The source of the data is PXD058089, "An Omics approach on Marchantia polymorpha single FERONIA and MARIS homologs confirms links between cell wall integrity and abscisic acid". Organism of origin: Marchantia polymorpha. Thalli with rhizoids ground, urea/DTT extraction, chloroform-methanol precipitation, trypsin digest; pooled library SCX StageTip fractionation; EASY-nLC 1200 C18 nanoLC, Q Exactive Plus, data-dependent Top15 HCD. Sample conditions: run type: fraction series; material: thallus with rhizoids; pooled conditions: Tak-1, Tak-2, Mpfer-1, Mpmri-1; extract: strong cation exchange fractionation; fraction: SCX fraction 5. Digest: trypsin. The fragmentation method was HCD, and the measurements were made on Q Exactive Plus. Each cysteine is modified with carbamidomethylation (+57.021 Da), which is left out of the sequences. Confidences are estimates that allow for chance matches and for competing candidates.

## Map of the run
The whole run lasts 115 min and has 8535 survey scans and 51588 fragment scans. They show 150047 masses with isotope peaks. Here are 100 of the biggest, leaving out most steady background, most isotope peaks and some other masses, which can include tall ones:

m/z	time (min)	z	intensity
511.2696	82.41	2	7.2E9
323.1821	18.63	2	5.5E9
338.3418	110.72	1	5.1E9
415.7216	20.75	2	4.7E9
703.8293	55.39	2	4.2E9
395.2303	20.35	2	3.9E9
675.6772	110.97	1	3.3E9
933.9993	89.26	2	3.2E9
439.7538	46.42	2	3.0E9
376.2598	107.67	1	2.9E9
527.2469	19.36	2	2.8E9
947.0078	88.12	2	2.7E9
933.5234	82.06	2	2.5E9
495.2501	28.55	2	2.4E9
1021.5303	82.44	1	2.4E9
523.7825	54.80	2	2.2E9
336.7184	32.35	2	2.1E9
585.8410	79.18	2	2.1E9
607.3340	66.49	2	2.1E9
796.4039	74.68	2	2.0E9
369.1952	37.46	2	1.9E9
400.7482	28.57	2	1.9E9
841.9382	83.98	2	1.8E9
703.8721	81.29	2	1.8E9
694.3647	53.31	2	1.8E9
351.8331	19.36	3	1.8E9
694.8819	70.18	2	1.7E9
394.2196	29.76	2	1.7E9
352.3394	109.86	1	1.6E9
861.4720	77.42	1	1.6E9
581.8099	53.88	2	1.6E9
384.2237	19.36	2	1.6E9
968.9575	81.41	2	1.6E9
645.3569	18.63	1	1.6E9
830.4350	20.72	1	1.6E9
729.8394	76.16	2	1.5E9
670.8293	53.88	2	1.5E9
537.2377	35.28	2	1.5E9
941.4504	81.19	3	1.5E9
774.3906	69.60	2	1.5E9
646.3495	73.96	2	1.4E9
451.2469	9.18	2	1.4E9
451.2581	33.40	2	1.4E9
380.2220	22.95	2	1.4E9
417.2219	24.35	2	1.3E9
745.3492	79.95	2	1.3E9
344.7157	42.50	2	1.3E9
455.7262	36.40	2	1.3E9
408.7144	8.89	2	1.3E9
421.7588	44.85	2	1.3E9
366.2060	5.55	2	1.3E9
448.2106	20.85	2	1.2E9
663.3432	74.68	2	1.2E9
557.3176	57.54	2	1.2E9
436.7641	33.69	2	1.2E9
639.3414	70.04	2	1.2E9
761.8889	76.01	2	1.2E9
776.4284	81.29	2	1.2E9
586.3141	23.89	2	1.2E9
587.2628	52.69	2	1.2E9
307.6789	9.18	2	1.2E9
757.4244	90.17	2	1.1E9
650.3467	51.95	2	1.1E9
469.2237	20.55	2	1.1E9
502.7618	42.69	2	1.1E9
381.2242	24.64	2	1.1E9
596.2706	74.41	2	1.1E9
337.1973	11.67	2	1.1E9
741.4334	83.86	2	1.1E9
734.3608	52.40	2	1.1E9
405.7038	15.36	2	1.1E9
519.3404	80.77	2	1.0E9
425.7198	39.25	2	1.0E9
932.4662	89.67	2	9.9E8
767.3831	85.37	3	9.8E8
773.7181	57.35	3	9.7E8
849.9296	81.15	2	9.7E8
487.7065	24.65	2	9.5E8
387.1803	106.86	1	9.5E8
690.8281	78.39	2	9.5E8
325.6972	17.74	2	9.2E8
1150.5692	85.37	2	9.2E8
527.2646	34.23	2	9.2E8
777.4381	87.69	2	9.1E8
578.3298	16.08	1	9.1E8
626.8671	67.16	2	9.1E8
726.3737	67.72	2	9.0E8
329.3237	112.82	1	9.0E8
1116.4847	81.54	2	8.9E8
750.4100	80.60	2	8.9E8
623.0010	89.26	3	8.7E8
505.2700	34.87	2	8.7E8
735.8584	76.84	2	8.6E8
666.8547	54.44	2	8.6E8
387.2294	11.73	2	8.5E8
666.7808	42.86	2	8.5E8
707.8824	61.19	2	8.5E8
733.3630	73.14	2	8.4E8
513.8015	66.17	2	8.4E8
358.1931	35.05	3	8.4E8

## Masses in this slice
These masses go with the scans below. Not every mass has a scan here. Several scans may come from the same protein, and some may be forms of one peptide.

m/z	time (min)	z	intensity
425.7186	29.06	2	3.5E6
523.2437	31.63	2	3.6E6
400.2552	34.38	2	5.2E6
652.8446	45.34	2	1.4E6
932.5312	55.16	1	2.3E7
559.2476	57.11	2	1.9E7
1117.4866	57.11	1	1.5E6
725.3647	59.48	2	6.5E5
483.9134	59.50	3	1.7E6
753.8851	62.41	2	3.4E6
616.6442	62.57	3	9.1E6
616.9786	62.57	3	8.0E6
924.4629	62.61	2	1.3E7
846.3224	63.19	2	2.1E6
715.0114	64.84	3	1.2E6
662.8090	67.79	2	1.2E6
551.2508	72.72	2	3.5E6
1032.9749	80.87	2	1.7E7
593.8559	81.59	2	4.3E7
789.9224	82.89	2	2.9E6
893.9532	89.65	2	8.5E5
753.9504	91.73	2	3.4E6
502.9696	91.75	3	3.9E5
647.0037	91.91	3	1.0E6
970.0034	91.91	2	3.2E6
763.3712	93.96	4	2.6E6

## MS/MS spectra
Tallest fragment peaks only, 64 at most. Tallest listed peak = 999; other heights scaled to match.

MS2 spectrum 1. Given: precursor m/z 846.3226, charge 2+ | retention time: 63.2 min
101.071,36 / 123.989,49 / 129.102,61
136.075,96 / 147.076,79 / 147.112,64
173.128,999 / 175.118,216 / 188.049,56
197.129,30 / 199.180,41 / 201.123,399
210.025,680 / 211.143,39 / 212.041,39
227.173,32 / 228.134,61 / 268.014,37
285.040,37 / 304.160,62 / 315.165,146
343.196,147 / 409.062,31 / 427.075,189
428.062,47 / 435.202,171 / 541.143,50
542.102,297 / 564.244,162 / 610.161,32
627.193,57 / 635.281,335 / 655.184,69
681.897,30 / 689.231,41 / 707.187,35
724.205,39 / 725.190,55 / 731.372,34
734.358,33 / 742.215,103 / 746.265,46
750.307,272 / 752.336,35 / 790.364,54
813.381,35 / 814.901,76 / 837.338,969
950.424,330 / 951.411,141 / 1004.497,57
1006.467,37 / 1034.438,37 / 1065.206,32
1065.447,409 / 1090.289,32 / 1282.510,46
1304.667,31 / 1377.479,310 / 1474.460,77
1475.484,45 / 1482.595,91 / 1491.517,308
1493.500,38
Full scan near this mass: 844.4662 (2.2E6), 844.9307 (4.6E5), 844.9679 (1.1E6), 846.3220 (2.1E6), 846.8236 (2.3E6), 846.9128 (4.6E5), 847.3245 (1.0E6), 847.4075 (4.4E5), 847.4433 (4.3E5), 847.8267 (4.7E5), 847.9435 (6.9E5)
Best match: not identified

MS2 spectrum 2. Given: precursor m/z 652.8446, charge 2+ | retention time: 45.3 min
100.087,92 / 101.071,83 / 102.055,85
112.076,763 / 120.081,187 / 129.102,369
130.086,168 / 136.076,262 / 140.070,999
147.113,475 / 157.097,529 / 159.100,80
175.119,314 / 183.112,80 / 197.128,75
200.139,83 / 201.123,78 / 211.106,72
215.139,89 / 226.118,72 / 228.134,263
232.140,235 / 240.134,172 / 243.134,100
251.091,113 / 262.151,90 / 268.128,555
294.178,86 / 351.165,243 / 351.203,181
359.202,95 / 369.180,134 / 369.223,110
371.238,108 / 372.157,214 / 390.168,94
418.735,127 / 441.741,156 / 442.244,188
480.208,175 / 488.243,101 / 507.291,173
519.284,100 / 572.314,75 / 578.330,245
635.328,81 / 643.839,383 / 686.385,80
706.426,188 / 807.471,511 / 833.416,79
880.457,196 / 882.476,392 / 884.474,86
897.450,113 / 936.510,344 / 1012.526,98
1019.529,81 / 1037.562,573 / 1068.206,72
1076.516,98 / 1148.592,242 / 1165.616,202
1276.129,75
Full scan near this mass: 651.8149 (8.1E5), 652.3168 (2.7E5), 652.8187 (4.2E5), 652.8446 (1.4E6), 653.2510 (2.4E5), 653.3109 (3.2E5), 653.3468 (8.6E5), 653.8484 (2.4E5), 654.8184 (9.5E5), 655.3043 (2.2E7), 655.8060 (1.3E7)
Best match: LNSGVM(ox)VVEPSR at M+1
How sure: 70%
Other contenders: something else (30%)
Protein: Hexosyltransferase (Mp_7g13550, A0AAF6BZ79), if the peptide is right
Assignments: y1 175.119 | y2 262.151 | y3 359.202 | y4 488.243 | y6 686.385 | y7 833.416 | b2 228.134 | b2-NH3 211.106 | a2 200.139 | immonium E 102.055

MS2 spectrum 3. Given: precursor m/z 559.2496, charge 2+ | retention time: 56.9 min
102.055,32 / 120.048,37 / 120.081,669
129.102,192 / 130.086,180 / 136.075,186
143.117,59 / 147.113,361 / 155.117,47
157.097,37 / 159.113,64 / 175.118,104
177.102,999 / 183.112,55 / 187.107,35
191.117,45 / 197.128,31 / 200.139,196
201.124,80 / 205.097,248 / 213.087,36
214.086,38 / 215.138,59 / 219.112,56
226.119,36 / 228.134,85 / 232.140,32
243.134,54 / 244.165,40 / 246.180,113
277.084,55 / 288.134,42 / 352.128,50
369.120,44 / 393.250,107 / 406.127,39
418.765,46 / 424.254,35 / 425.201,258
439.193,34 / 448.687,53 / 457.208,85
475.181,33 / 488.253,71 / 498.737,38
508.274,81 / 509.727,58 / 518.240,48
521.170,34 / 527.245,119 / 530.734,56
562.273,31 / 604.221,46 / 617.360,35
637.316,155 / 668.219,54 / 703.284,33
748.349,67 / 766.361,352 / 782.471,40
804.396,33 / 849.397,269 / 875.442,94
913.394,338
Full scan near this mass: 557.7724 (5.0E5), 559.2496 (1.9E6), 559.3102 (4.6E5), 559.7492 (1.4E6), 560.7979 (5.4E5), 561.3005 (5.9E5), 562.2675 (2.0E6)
Best match: GFM(ox)EEDFVK
How sure: 99%
Protein: Serine hydroxymethyltransferase (AXG93_3384s1890, A0A176WFM8)
Assignments: y1 147.113 | y2 246.180 | y3 393.250 | y4 508.274 | y5 637.316 | y6 766.361 | y7 913.394 | y8(2+) 530.734 | b2 205.097 | b3 352.128 | y1-H2O 129.102 | y1-NH3 130.086 | y6-H2O 748.349 | y7-CH4SO 849.397 | y7-NH3(2+) 448.687 | y8-CH4SO(2+) 498.737 | b3-CH4SO 288.134 | a2 177.102 | precursor-CH4SO(2+) 527.245 | M(ox)E internal 277.084 | M(ox)EE internal 406.127 | immonium E 102.055 | immonium F 120.081

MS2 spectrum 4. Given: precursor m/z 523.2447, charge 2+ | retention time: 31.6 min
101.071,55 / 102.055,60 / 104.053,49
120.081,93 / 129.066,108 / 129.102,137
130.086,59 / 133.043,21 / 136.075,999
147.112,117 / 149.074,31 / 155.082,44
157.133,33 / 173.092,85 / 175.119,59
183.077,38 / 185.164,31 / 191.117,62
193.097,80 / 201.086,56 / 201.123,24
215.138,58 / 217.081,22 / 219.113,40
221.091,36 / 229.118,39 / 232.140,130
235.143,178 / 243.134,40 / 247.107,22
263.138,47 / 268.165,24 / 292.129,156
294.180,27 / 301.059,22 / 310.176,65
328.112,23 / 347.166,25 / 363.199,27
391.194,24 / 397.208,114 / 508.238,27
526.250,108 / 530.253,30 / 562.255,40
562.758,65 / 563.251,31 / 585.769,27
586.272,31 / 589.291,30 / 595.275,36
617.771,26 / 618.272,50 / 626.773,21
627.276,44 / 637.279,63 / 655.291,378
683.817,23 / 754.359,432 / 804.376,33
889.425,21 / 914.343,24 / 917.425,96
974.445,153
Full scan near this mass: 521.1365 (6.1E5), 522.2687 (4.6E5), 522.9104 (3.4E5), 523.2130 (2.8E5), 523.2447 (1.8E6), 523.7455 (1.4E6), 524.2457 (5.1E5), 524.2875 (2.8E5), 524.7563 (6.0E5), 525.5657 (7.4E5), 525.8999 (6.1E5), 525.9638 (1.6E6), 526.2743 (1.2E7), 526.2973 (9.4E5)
Best match: AGYVEESYK
How sure: 99%
Protein: Pentacotripeptide-repeat region of PRORP domain-containing protein (AXG93_3368s1060, A0A176VT35)
Assignments: y1 147.112 | y2 310.176 | y3 397.208 | y4 526.250 | y5 655.291 | y6 754.359 | y7 917.425 | y8 974.445 | b2 129.066 | b3 292.129 | b4 391.194 | y1-H2O 129.102 | y1-NH3 130.086 | y4-H2O 508.238 | y5-H2O 637.279 | a2 101.071 | a4 363.199 | GY-CO internal 193.097 | VE-CO internal 201.123 | ES internal 217.081 | GY internal 221.091 | VE internal 229.118 | YV-CO internal 235.143 | YV internal 263.138 | immonium E 102.055 | immonium Y 136.075

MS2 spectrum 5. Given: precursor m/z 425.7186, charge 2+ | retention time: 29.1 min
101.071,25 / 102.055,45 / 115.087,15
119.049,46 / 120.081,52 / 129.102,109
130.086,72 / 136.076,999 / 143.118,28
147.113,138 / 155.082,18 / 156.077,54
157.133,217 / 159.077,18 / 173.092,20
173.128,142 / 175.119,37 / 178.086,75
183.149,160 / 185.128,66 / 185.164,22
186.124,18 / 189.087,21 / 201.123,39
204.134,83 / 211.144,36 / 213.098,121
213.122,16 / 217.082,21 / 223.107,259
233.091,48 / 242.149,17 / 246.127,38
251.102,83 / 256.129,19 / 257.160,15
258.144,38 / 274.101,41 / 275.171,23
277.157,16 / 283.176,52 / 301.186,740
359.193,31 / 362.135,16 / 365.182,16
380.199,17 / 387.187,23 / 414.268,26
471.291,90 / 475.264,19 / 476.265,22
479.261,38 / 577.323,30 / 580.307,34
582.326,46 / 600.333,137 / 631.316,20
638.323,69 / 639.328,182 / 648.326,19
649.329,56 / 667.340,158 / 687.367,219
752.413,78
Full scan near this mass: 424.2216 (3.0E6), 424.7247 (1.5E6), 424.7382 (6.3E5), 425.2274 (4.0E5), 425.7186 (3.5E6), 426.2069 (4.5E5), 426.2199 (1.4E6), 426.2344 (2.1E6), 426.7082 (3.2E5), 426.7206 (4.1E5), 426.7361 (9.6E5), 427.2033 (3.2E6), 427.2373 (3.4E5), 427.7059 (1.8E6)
Best match: YSEGLPGK
How sure: 99%
Protein: Serine hydroxymethyltransferase (AXG93_3384s1890, A0A176WFM8)
Assignments: y1 147.113 | y2 204.134 | y3 301.186 | y4 414.268 | y5 471.291 | y6 600.333 | y7 687.367 | b2 251.102 | y1-H2O 129.102 | y1-NH3 130.086 | y2-H2O 186.124 | y3-H2O 283.176 | y6-H2O 582.326 | b2-H2O 233.091 | b3-H2O 362.135 | a2 223.107 | PG internal 155.082 | LP-CO internal 183.149 | SE-CO internal 189.087 | LP internal 211.144 | SE internal 217.082 | SEG internal 274.101 | SEGL internal 387.187 | immonium E 102.055 | immonium Y 136.076

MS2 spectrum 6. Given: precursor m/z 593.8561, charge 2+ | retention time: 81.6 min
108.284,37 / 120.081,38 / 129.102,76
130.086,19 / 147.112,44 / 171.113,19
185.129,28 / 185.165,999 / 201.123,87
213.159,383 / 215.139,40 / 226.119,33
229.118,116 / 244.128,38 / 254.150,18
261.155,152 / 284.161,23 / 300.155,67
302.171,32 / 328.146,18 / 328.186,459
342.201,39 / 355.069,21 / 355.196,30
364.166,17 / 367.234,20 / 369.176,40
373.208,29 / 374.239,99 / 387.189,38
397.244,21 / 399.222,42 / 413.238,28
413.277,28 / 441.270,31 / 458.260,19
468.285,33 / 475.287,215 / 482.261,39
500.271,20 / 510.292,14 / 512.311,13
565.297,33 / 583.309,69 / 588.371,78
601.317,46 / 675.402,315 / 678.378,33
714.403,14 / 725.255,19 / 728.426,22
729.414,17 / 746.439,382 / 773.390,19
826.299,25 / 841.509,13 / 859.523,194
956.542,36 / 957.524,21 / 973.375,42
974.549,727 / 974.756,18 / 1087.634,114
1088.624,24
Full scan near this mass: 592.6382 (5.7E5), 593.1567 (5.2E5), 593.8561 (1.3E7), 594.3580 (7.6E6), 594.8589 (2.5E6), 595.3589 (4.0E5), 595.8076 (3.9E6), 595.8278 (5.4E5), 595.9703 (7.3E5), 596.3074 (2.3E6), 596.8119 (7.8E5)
Best match: VLDLASITLNK
How sure: 99%
Protein: Serine hydroxymethyltransferase (AXG93_3384s1890, A0A176WFM8)
Assignments: y1 147.112 | y2 261.155 | y3 374.239 | y4 475.287 | y5 588.371 | y6 675.402 | y7 746.439 | y8 859.523 | y9 974.549 | y10 1087.634 | b2 213.159 | b3 328.186 | b4 441.270 | b5 512.311 | y1-H2O 129.102 | y1-NH3 130.086 | y2-NH3 244.128 | y4-NH3 458.260 | y7-H2O 728.426 | y7-NH3 729.414 | y8-H2O 841.509 | y9-H2O 956.542 | y9-NH3 957.524 | a2 185.165 | a4 413.277 | LA internal 185.129 | SI internal 201.123 | IT internal 215.139 | LD internal 229.118 | SIT-H2O internal 284.161 | DLA internal 300.155 | SIT internal 302.171 | LDL internal 342.201 | ASIT internal 373.208 | DLAS internal 387.189 | LDLA internal 413.238

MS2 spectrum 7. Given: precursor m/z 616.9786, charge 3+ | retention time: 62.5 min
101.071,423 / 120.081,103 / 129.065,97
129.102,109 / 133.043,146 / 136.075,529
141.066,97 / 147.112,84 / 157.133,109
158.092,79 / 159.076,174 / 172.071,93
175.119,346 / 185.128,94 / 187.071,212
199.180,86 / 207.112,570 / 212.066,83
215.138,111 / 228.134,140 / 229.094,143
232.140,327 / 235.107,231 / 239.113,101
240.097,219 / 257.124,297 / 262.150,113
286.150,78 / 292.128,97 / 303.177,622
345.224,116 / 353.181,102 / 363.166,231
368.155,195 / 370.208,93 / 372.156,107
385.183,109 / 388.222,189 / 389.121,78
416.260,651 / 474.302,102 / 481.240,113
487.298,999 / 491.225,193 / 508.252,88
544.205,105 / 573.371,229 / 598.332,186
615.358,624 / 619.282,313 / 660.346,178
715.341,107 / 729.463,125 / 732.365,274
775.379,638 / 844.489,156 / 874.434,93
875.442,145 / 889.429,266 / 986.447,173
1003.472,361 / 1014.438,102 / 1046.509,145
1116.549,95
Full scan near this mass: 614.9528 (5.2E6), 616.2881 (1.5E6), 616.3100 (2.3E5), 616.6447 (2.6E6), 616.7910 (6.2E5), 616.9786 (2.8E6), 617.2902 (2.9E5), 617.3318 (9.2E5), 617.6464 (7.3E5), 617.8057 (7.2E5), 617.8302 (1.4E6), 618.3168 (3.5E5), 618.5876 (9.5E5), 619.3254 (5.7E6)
Best match: AYQQQIINNCQALAGR at M+1
How sure: 99%
Protein: Serine hydroxymethyltransferase (AXG93_3384s1890, A0A176WFM8)
Assignments: y1 175.119 | y2 232.140 | y3 303.177 | y4 416.260 | y5 487.298 | y6 615.358 | y7 775.379 | y8 889.429 | y9 1003.472 | y10 1116.549 | b2 235.107 | b3 363.166 | b4 491.225 | b5 619.282 | b6 732.365 | y1-NH3 158.092 | y3-NH3 286.150 | y6-NH3 598.332 | y9-NH3 986.447 | b6-NH3 715.341 | a2 207.112 | AG internal 129.065 | AL-CO internal 157.133 | AL internal 185.128 | IN internal 228.134 | NN internal 229.094 | QQ internal 257.124 | YQ internal 292.128 | QQI internal 370.208 | QQQ internal 385.183 | NNC internal 389.121 | immonium Q 101.071 | immonium C(cam) 133.043 | immonium Y 136.075

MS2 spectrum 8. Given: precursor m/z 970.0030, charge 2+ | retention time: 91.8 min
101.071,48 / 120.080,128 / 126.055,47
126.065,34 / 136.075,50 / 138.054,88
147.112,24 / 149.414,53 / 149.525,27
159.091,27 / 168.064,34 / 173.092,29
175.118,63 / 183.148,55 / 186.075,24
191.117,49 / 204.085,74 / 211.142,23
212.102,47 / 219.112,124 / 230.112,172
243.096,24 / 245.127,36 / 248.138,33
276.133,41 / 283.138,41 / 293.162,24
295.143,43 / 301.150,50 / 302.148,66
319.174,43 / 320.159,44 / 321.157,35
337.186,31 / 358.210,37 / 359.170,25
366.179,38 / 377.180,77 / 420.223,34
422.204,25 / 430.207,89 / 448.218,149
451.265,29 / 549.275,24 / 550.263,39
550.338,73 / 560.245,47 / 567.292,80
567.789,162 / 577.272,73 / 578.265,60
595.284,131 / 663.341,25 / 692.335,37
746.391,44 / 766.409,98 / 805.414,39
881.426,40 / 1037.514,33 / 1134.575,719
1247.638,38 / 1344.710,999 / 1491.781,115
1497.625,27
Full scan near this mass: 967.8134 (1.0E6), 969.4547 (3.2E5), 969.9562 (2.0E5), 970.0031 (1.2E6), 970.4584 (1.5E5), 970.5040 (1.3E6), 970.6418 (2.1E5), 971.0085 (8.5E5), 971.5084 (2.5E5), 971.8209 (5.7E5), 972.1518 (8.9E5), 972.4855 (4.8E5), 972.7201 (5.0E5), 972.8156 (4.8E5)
Best match: FATQFPIPGVDTDVLYR
How sure: 99%
Protein: Serine hydroxymethyltransferase (AXG93_3384s1890, A0A176WFM8)
Assignments: y1 175.118 | y3 451.265 | y4 550.338 | y6 766.409 | y7 881.426 | y9 1037.514 | y10 1134.575 | y10(2+) 567.789 | y12 1344.710 | y13 1491.781 | y13(2+) 746.391 | b2 219.112 | b3 320.159 | b4 448.218 | b5 595.284 | b6 692.335 | b7 805.414 | y2-NH3 321.157 | b3-H2O 302.148 | b4-H2O 430.207 | b5-H2O 577.272 | b5-NH3 578.265 | a2 191.117 | a4 420.223 | a5 567.292 | AT internal 173.092 | PI-CO internal 183.148 | PI internal 211.142 | TQ-H2O internal 212.102 | TQ internal 230.112 | FP internal 245.127 | QF-CO internal 248.138 | QF internal 276.133 | ATQ-H2O internal 283.138 | ATQ internal 301.150 | FPI internal 358.210 | TQF-H2O internal 359.170 | TQF internal 377.180 | immonium Q 101.071 | immonium F 120.080 | immonium Y 136.075

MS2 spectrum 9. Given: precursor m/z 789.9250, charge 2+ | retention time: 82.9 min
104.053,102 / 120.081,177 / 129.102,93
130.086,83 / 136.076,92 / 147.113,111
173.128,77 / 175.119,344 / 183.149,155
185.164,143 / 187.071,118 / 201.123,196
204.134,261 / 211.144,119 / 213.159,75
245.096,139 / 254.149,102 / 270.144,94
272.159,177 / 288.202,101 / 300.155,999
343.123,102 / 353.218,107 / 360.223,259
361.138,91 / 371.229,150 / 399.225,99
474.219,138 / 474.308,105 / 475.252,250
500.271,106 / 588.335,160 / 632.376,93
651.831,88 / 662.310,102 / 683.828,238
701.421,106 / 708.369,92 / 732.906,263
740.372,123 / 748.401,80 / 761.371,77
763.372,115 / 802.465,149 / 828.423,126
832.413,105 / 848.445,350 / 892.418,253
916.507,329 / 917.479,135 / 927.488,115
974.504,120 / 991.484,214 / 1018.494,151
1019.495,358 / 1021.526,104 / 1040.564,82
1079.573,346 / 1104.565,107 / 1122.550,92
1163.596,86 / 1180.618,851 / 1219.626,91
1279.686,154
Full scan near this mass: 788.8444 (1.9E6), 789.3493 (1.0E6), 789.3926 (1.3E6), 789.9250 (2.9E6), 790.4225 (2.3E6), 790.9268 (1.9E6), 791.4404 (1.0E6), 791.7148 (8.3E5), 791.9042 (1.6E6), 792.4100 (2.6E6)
Best match: ADLVTYNTLIDGVGK
How sure: 99%
Protein: Pentacotripeptide-repeat region of PRORP domain-containing protein (AXG93_3368s1060, A0A176VT35)
Assignments: y1 147.113 | y2 204.134 | y4 360.223 | y5 475.252 | y6 588.335 | y7 701.421 | y8 802.465 | y9 916.507 | y10 1079.573 | y11 1180.618 | y12 1279.686 | b2 187.071 | b3 300.155 | b4 399.225 | b5 500.271 | b11 1219.626 | y1-H2O 129.102 | y1-NH3 130.086 | y11-NH3 1163.596 | a3 272.159 | a4 371.229 | VT-CO internal 173.128 | LV-CO internal 185.164 | VT internal 201.123 | LV internal 213.159 | immonium Y 136.076

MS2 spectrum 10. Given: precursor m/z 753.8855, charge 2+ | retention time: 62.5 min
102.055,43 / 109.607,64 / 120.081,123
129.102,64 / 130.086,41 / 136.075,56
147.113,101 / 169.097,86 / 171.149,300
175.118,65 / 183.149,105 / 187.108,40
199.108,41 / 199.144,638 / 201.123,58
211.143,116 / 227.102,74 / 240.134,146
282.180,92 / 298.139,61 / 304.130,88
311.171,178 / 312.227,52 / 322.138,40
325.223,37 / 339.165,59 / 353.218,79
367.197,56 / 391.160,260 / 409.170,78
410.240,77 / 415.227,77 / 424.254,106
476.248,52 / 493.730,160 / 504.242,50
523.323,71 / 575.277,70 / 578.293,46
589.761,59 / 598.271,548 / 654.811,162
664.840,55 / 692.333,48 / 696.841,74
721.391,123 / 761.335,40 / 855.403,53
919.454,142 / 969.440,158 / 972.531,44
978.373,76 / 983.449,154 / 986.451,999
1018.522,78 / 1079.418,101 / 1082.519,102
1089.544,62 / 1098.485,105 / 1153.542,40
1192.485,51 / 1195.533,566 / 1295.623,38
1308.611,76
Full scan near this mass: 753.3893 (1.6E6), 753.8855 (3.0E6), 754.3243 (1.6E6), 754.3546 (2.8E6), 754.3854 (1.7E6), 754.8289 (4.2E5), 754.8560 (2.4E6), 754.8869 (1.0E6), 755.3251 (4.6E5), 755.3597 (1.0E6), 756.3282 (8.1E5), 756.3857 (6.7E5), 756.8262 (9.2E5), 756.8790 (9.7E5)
Best match: VVLPENYNYGPNK
How sure: 99%
Protein: FYVE-type domain-containing protein (AXG93_4225s1140, A0A176WT87)
Assignments: y1 147.113 | y4 415.227 | y5 578.293 | y6 692.333 | y7 855.403 | y8 969.440 | y9 1098.485 | y10 1195.533 | y10(2+) 598.271 | y11 1308.611 | y11(2+) 654.811 | b2 199.144 | b3 312.227 | y1-H2O 129.102 | y1-NH3 130.086 | y10-NH3(2+) 589.761 | a2 171.149 | immonium E 102.055 | immonium Y 136.075
Probable co-eluting peptide: SSFSIPQADAAEER, charge 2, m/z 754.36; its peaks: y1 175.118 | b3 322.138 | b4 409.170 | y4 504.242 | y5 575.277 | y7 761.335 | y9 986.451

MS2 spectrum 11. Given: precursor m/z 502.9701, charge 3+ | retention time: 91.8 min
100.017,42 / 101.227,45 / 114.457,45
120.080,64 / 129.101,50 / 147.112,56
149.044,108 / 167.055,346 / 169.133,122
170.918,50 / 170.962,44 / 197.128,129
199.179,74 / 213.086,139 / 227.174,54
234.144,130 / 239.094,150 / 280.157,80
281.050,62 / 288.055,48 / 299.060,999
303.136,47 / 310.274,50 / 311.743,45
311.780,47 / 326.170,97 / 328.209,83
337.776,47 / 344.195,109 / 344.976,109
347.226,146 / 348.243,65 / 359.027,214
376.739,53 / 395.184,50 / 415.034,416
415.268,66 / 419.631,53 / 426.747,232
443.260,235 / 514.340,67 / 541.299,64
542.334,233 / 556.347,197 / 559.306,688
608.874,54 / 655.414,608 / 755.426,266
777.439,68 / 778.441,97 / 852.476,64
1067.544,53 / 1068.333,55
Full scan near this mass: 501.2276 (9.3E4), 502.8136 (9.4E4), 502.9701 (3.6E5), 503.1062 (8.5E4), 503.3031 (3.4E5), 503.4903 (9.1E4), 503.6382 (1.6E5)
Best match: VPVFVLPPVPDISK
How sure: 99%
Protein: Dethiobiotin synthase (AXG93_2899s1210, A0A176VCL0)
Assignments: y1 147.112 | y2 234.144 | y3 347.226 | y5 559.306 | y5(2+) 280.157 | y7 755.426 | y8 852.476 | y8(2+) 426.747 | b2 197.128 | b4 443.260 | b5 542.334 | b6 655.414 | y1-H2O 129.101 | y5-H2O 541.299 | a2 169.133 | a4 415.268 | a5 514.340 | PD internal 213.086 | PDI internal 326.170 | PVF internal 344.195 | PVFVL internal 556.347 | immonium F 120.080

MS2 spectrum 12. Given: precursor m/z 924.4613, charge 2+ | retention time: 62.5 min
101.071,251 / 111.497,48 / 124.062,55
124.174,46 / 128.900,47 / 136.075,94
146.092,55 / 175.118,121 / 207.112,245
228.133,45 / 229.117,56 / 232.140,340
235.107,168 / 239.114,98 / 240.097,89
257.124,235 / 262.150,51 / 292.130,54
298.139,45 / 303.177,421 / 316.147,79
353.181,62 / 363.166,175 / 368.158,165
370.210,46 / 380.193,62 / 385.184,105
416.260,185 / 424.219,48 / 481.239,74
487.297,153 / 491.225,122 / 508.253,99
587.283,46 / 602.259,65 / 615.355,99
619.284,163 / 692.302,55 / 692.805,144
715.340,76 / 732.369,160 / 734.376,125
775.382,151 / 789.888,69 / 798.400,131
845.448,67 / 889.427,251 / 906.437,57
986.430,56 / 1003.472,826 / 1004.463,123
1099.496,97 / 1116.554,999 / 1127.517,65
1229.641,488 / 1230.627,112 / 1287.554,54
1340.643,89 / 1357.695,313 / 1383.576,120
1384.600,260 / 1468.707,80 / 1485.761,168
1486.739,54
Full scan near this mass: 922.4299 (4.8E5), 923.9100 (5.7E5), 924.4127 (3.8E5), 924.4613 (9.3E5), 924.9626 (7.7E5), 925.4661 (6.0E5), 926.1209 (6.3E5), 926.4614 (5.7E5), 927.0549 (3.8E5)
Best match: AYQQQIINNCQALAGR
How sure: 99%
Protein: Serine hydroxymethyltransferase (AXG93_3384s1890, A0A176WFM8)
Assignments: y1 175.118 | y2 232.140 | y3 303.177 | y4 416.260 | y5 487.297 | y6 615.355 | y7 775.382 | y8 889.427 | y9 1003.472 | y10 1116.554 | y11 1229.641 | y12 1357.695 | y13 1485.761 | b2 235.107 | b3 363.166 | b4 491.225 | b5 619.284 | b6 732.369 | b7 845.448 | b5-NH3 602.259 | b6-NH3 715.340 | a2 207.112 | IN internal 228.133 | QQ internal 257.124 | YQ internal 292.130 | QQI internal 370.210 | QQQ internal 385.184 | immonium Q 101.071 | immonium Y 136.075

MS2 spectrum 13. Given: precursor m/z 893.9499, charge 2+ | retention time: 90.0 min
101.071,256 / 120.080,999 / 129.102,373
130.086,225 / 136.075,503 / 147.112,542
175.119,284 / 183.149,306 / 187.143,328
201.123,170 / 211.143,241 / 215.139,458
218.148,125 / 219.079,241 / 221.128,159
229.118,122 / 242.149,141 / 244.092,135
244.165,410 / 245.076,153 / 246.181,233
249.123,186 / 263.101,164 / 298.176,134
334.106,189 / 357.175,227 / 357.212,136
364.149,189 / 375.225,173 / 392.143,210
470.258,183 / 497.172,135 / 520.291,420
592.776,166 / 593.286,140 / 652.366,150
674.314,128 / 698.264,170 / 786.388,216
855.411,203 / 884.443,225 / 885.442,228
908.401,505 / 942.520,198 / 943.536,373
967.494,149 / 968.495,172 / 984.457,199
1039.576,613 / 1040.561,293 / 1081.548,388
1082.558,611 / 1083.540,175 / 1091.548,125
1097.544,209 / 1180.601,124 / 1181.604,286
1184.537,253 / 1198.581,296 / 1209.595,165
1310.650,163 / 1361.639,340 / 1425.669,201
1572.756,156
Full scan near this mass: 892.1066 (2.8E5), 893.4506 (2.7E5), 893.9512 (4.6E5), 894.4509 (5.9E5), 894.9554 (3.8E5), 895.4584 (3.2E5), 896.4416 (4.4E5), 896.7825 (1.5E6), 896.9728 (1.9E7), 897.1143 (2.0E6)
Best match: no peptide assigned

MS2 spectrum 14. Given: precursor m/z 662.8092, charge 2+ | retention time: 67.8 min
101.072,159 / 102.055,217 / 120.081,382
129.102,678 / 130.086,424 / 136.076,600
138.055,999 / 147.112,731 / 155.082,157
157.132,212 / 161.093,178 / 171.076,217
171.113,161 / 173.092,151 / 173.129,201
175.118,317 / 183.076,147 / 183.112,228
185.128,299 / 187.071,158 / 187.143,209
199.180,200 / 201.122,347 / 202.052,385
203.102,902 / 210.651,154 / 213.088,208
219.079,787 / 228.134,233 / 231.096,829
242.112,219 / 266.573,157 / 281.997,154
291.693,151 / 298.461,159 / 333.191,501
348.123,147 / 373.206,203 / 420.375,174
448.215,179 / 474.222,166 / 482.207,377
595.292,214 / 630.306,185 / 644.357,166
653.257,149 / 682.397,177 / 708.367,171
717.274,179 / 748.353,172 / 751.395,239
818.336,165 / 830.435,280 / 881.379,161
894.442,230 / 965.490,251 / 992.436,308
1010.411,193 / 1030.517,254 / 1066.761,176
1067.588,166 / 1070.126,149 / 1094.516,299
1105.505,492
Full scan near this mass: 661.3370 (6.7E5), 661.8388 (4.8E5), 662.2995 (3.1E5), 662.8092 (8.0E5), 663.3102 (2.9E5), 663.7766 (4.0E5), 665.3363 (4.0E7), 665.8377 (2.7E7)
Best match: TEEAGELLGMM(ox)K
How sure: 55%
Other contenders: TEEAGELLGM(ox)MK (45%)
Protein: Pentacotripeptide-repeat region of PRORP domain-containing protein (AXG93_3368s1060, A0A176VT35)
Assignments, taking the likeliest candidate: y1 147.112 | y4 482.207 | y5 595.292 | y6 708.367 | y8 894.442 | y10 1094.516 | b2 231.096 | y1-H2O 129.102 | y1-NH3 130.086 | y8-CH4SO 830.435 | y10-CH4SO 1030.517 | b2-H2O 213.088 | a2 203.102 | immonium E 102.055

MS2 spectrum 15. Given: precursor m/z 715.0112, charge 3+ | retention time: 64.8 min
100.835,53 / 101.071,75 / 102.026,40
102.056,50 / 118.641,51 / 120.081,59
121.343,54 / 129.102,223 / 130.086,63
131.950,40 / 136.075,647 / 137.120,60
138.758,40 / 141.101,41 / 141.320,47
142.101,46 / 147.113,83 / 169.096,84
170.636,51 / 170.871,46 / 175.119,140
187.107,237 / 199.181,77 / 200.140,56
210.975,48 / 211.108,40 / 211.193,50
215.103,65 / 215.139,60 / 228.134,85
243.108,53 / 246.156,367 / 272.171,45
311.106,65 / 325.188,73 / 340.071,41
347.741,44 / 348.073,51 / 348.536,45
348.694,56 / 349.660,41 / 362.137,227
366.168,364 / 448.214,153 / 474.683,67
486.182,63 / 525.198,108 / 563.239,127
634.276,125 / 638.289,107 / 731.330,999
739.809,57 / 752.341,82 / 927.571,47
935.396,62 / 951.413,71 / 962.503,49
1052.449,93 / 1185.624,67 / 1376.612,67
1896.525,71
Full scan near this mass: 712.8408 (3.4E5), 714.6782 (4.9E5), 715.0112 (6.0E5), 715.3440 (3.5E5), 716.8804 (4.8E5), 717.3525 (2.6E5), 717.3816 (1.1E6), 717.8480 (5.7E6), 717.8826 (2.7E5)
Best match: DVM(ox)YLKPVQTGYPADSDAR at M+1
How sure: 99%
Protein: Dethiobiotin synthase (AXG93_2899s1210, A0A176VCL0)
Assignments: y1 175.119 | y2 246.156 | y4 448.214 | y5 563.239 | y6 634.276 | y7 731.330 | y7(2+) 366.168 | y9 951.413 | y10 1052.449 | b2 215.103 | b3 362.137 | b4 525.198 | b5 638.289 | b8 962.503 | a2 187.107 | PA-CO internal 141.101 | PA internal 169.096 | VQ-CO internal 200.140 | VQ internal 228.134 | M(ox)Y internal 311.106 | PVQ internal 325.188 | PADSD internal 486.182 | immonium Q 101.071 | immonium Y 136.075

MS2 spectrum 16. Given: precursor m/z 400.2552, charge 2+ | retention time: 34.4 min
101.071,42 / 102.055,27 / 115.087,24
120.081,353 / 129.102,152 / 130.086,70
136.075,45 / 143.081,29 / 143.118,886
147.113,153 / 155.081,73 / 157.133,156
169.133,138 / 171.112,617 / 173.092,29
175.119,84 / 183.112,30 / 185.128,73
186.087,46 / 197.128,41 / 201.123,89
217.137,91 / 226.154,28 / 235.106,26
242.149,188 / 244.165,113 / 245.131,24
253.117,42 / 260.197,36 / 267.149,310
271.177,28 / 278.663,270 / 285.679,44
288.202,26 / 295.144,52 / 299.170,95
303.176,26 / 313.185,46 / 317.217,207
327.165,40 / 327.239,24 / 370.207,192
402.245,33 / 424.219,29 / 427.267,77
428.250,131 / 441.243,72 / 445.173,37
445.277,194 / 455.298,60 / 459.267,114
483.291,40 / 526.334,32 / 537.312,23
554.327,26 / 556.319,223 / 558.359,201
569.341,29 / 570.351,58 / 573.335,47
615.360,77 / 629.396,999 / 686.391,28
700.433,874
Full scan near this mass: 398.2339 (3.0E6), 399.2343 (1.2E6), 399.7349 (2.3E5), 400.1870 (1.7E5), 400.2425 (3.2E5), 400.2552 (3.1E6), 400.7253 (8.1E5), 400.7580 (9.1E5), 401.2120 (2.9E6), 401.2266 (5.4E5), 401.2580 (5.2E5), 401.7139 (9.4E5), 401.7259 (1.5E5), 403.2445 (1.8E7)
Best match: VAAIQGIK
How sure: 85%
Other contenders: something else (15%)
Assignments: y1 147.113 | y2 260.197 | y3 317.217 | y4 445.277 | y5 558.359 | y6 629.396 | y7 700.433 | b2 171.112 | b3 242.149 | b5 483.291 | y1-H2O 129.102 | y1-NH3 130.086 | y4-H2O 427.267 | y4-NH3 428.250 | a2 143.118 | a5 455.298 | AA-CO internal 115.087 | AA internal 143.081 | AI-CO internal 157.133 | AI internal 185.128 | QG internal 186.087 | IQG internal 299.170 | AIQ internal 313.185 | AIQG internal 370.207 | immonium Q 101.071

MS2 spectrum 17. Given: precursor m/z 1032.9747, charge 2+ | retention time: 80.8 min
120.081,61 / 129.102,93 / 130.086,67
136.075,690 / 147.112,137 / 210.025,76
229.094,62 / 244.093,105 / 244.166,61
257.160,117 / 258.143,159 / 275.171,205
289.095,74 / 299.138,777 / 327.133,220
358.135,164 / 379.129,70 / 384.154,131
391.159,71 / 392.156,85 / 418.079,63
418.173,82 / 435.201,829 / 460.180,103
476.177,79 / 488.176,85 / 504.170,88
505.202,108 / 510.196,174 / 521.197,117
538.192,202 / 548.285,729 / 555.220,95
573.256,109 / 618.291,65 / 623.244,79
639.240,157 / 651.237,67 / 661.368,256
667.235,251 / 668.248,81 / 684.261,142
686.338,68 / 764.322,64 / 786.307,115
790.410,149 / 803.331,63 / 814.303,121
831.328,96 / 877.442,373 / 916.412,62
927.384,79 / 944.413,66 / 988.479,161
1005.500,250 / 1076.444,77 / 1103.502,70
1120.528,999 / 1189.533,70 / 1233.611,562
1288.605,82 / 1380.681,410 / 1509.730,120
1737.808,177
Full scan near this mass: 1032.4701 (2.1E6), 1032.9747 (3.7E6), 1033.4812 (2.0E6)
Best match: YYGGNEFIDQSEILCQK at M+1
How sure: 99%
Protein: Serine hydroxymethyltransferase (AXG93_3384s1890, A0A176WFM8)
Assignments: y1 147.112 | y2 275.171 | y3 435.201 | y4 548.285 | y5 661.368 | y6 790.410 | y7 877.442 | y8 1005.500 | y9 1120.528 | y10 1233.611 | y11 1380.681 | y12 1509.730 | y15 1737.808 | b2 327.133 | b3 384.154 | b5 555.220 | b6 684.261 | b7 831.328 | b8 944.413 | y1-H2O 129.102 | y1-NH3 130.086 | y2-H2O 257.160 | y2-NH3 258.143 | y3-NH3 418.173 | y8-NH3 988.479 | y9-NH3 1103.502 | b5-NH3 538.192 | b6-NH3 667.235 | b7-NH3 814.303 | b8-NH3 927.384 | a2 299.138 | a7 803.331 | a8 916.412 | GGN internal 229.094 | NE internal 244.093 | CQ internal 289.095 | GGNE internal 358.135 | NEF internal 391.159 | YGGN internal 392.156 | immonium F 120.081 | immonium Y 136.075

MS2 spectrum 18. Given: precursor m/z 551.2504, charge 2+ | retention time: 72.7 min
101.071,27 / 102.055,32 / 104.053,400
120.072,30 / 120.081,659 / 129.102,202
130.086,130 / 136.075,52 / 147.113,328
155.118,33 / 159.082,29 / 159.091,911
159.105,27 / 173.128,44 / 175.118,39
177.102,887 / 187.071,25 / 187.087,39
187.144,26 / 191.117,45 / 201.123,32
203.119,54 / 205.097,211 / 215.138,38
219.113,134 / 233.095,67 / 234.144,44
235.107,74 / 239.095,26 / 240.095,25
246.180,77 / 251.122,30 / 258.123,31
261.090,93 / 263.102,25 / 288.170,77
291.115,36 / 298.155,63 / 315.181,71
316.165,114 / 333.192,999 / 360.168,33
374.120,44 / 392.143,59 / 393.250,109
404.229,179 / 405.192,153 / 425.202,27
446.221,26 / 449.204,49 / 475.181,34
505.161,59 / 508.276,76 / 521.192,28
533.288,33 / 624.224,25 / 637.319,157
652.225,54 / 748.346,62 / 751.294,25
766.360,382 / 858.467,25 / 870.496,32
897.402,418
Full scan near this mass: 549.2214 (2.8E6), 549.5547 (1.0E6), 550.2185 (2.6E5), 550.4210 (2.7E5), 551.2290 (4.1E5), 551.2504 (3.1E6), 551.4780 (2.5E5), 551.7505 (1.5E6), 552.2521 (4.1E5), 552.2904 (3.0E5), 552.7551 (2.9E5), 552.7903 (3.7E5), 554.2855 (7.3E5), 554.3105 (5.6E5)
Relative to scan 3, this peptide measures about 16.00 Da lighter. The peaks in common include that scan's b2, y1, y2, y3, y4, y5 and y6. Moved by the same mass: that scan's y7 to 897.402.
Best match: GFMEEDFVK
How sure: 99%
Protein: Serine hydroxymethyltransferase (AXG93_3384s1890, A0A176WFM8)
Assignments: y1 147.113 | y2 246.180 | y3 393.250 | y4 508.276 | y5 637.319 | y6 766.360 | y7 897.402 | y7(2+) 449.204 | b2 205.097 | y1-H2O 129.102 | y1-NH3 130.086 | y6-H2O 748.346 | b2-H2O 187.087 | a2 177.102 | ME-CO internal 233.095 | DF-CO internal 235.107 | ME internal 261.090 | DF internal 263.102 | EED internal 374.120 | EDF internal 392.143 | MEED internal 505.161 | immonium E 102.055 | immonium M 104.053 | immonium F 120.081

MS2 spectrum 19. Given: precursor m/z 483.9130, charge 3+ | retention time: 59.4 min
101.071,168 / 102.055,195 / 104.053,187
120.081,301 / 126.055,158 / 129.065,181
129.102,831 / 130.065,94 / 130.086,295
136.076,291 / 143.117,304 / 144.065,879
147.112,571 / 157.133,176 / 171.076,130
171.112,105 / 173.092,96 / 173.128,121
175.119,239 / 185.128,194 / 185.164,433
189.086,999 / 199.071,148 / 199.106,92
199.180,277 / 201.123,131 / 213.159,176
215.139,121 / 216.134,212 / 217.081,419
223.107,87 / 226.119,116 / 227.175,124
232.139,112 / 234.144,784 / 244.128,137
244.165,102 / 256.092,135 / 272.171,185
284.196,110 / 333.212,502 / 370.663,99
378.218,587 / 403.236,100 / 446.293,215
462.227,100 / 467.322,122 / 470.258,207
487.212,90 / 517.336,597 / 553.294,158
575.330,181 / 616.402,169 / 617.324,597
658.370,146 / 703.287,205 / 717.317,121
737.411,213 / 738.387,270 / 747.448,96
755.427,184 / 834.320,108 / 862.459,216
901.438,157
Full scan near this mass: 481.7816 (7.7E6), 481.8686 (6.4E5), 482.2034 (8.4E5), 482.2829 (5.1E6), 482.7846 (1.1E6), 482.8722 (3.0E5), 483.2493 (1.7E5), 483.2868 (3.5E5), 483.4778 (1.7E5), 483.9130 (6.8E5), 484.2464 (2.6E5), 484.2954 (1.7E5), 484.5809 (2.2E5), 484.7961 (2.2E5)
Best match: DTGADKDMVALVSK
How sure: 99%
Protein: Hexosyltransferase (Mp_7g13550, A0AAF6BZ79)
Assignments: y1 147.112 | y2 234.144 | y3 333.212 | y4 446.293 | y5 517.336 | y6 616.402 | y7 747.448 | y8 862.459 | y10(2+) 553.294 | y12(2+) 617.324 | b2 217.081 | b7 703.287 | b8 834.320 | y1-H2O 129.102 | y1-NH3 130.086 | y2-H2O 216.134 | y4-NH3(2+) 215.139 | b2-H2O 199.071 | b3-H2O 256.092 | a2 189.086 | GA-CO internal 101.071 | GA internal 129.065 | VA-CO internal 143.117 | AL-CO internal 157.133 | VA internal 171.112 | AL internal 185.128 | LV-CO internal 185.164 | LV internal 213.159 | DK internal 244.128 | VAL internal 284.196 | immonium M 104.053

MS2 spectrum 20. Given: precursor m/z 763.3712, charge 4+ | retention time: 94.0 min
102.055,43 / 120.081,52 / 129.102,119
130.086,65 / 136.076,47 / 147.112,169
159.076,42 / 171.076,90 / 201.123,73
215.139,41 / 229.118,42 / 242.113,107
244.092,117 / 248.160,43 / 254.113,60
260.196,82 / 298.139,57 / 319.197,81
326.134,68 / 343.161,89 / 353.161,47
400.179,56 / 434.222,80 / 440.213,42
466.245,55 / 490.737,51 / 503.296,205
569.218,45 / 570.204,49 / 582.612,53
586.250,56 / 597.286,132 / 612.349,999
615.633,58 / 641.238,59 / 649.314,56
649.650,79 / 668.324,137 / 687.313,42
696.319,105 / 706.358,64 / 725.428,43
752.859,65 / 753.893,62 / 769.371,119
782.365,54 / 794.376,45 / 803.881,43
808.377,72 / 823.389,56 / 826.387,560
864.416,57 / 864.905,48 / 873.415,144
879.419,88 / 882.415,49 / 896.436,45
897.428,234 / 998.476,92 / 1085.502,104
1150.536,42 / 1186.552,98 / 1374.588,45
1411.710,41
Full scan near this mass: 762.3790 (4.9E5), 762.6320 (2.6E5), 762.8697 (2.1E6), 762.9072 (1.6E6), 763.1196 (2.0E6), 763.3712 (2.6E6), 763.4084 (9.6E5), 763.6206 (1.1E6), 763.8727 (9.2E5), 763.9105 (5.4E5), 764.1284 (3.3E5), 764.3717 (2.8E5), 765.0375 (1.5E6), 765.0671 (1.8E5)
Best match: not identified

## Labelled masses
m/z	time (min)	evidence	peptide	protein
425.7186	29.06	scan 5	YSEGLPGK	Serine hydroxymethyltransferase (A0A176WFM8)
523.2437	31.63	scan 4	AGYVEESYK	Pentacotripeptide-repeat region of PRORP domain-containing protein (A0A176VT35)
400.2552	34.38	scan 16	VAAIQGIK	-
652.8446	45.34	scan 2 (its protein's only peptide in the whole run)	LNSGVM(ox)VVEPSR at M+1 (uncertain)	Hexosyltransferase (A0AAF6BZ79), if the peptide is right (rests on one peptide)
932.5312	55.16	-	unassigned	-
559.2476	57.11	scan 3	GFM(ox)EEDFVK	Serine hydroxymethyltransferase (A0A176WFM8)
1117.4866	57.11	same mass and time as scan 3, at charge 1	GFM(ox)EEDFVK	Serine hydroxymethyltransferase (A0A176WFM8)
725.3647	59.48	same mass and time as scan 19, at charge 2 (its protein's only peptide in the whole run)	DTGADKDMVALVSK	Hexosyltransferase (A0AAF6BZ79) (rests on one peptide)
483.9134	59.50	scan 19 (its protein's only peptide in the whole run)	DTGADKDMVALVSK	Hexosyltransferase (A0AAF6BZ79) (rests on one peptide)
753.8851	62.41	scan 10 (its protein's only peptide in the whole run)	VVLPENYNYGPNK	FYVE-type domain-containing protein (A0A176WT87) (rests on one peptide)
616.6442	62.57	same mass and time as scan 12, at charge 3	AYQQQIINNCQALAGR	Serine hydroxymethyltransferase (A0A176WFM8)
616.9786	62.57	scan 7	AYQQQIINNCQALAGR at M+1	Serine hydroxymethyltransferase (A0A176WFM8)
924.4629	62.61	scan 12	AYQQQIINNCQALAGR	Serine hydroxymethyltransferase (A0A176WFM8)
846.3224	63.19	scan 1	unassigned	-
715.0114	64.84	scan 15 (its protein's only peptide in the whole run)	DVM(ox)YLKPVQTGYPADSDAR at M+1	Dethiobiotin synthase (A0A176VCL0) (rests on one peptide)
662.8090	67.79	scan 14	TEEAGELLGMM(ox)K (site uncertain)	Pentacotripeptide-repeat region of PRORP domain-containing protein (A0A176VT35)
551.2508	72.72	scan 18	GFMEEDFVK	Serine hydroxymethyltransferase (A0A176WFM8)
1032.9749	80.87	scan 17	YYGGNEFIDQSEILCQK at M+1	Serine hydroxymethyltransferase (A0A176WFM8)
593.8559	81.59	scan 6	VLDLASITLNK	Serine hydroxymethyltransferase (A0A176WFM8)
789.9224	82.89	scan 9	ADLVTYNTLIDGVGK	Pentacotripeptide-repeat region of PRORP domain-containing protein (A0A176VT35)
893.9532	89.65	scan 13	unassigned	-
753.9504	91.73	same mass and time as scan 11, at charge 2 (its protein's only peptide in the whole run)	VPVFVLPPVPDISK	Dethiobiotin synthase (A0A176VCL0) (rests on one peptide)
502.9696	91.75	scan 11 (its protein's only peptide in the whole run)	VPVFVLPPVPDISK	Dethiobiotin synthase (A0A176VCL0) (rests on one peptide)
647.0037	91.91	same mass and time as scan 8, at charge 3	FATQFPIPGVDTDVLYR	Serine hydroxymethyltransferase (A0A176WFM8)
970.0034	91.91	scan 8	FATQFPIPGVDTDVLYR	Serine hydroxymethyltransferase (A0A176WFM8)
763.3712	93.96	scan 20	unassigned	-

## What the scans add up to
- Scans 3, 5, 6, 7, 8, 12, 17 and 18: 6 peptides of Serine hydroxymethyltransferase (AXG93_3384s1890, A0A176WFM8). These scans cover residues 127-134, 136-152, 371-386, 421-431, 457-465 and 517-533 of its 533 residues.
- Scans 4, 9 and 14: 3 peptides of Pentacotripeptide-repeat region of PRORP domain-containing protein (AXG93_3368s1060, A0A176VT35). These scans cover residues 358-369, 375-389 and 530-538 of its 817 residues.
- Scans 11 and 15: 2 peptides of Dethiobiotin synthase (AXG93_2899s1210, A0A176VCL0). These scans cover residues 105-123 and 377-390 of its 931 residues.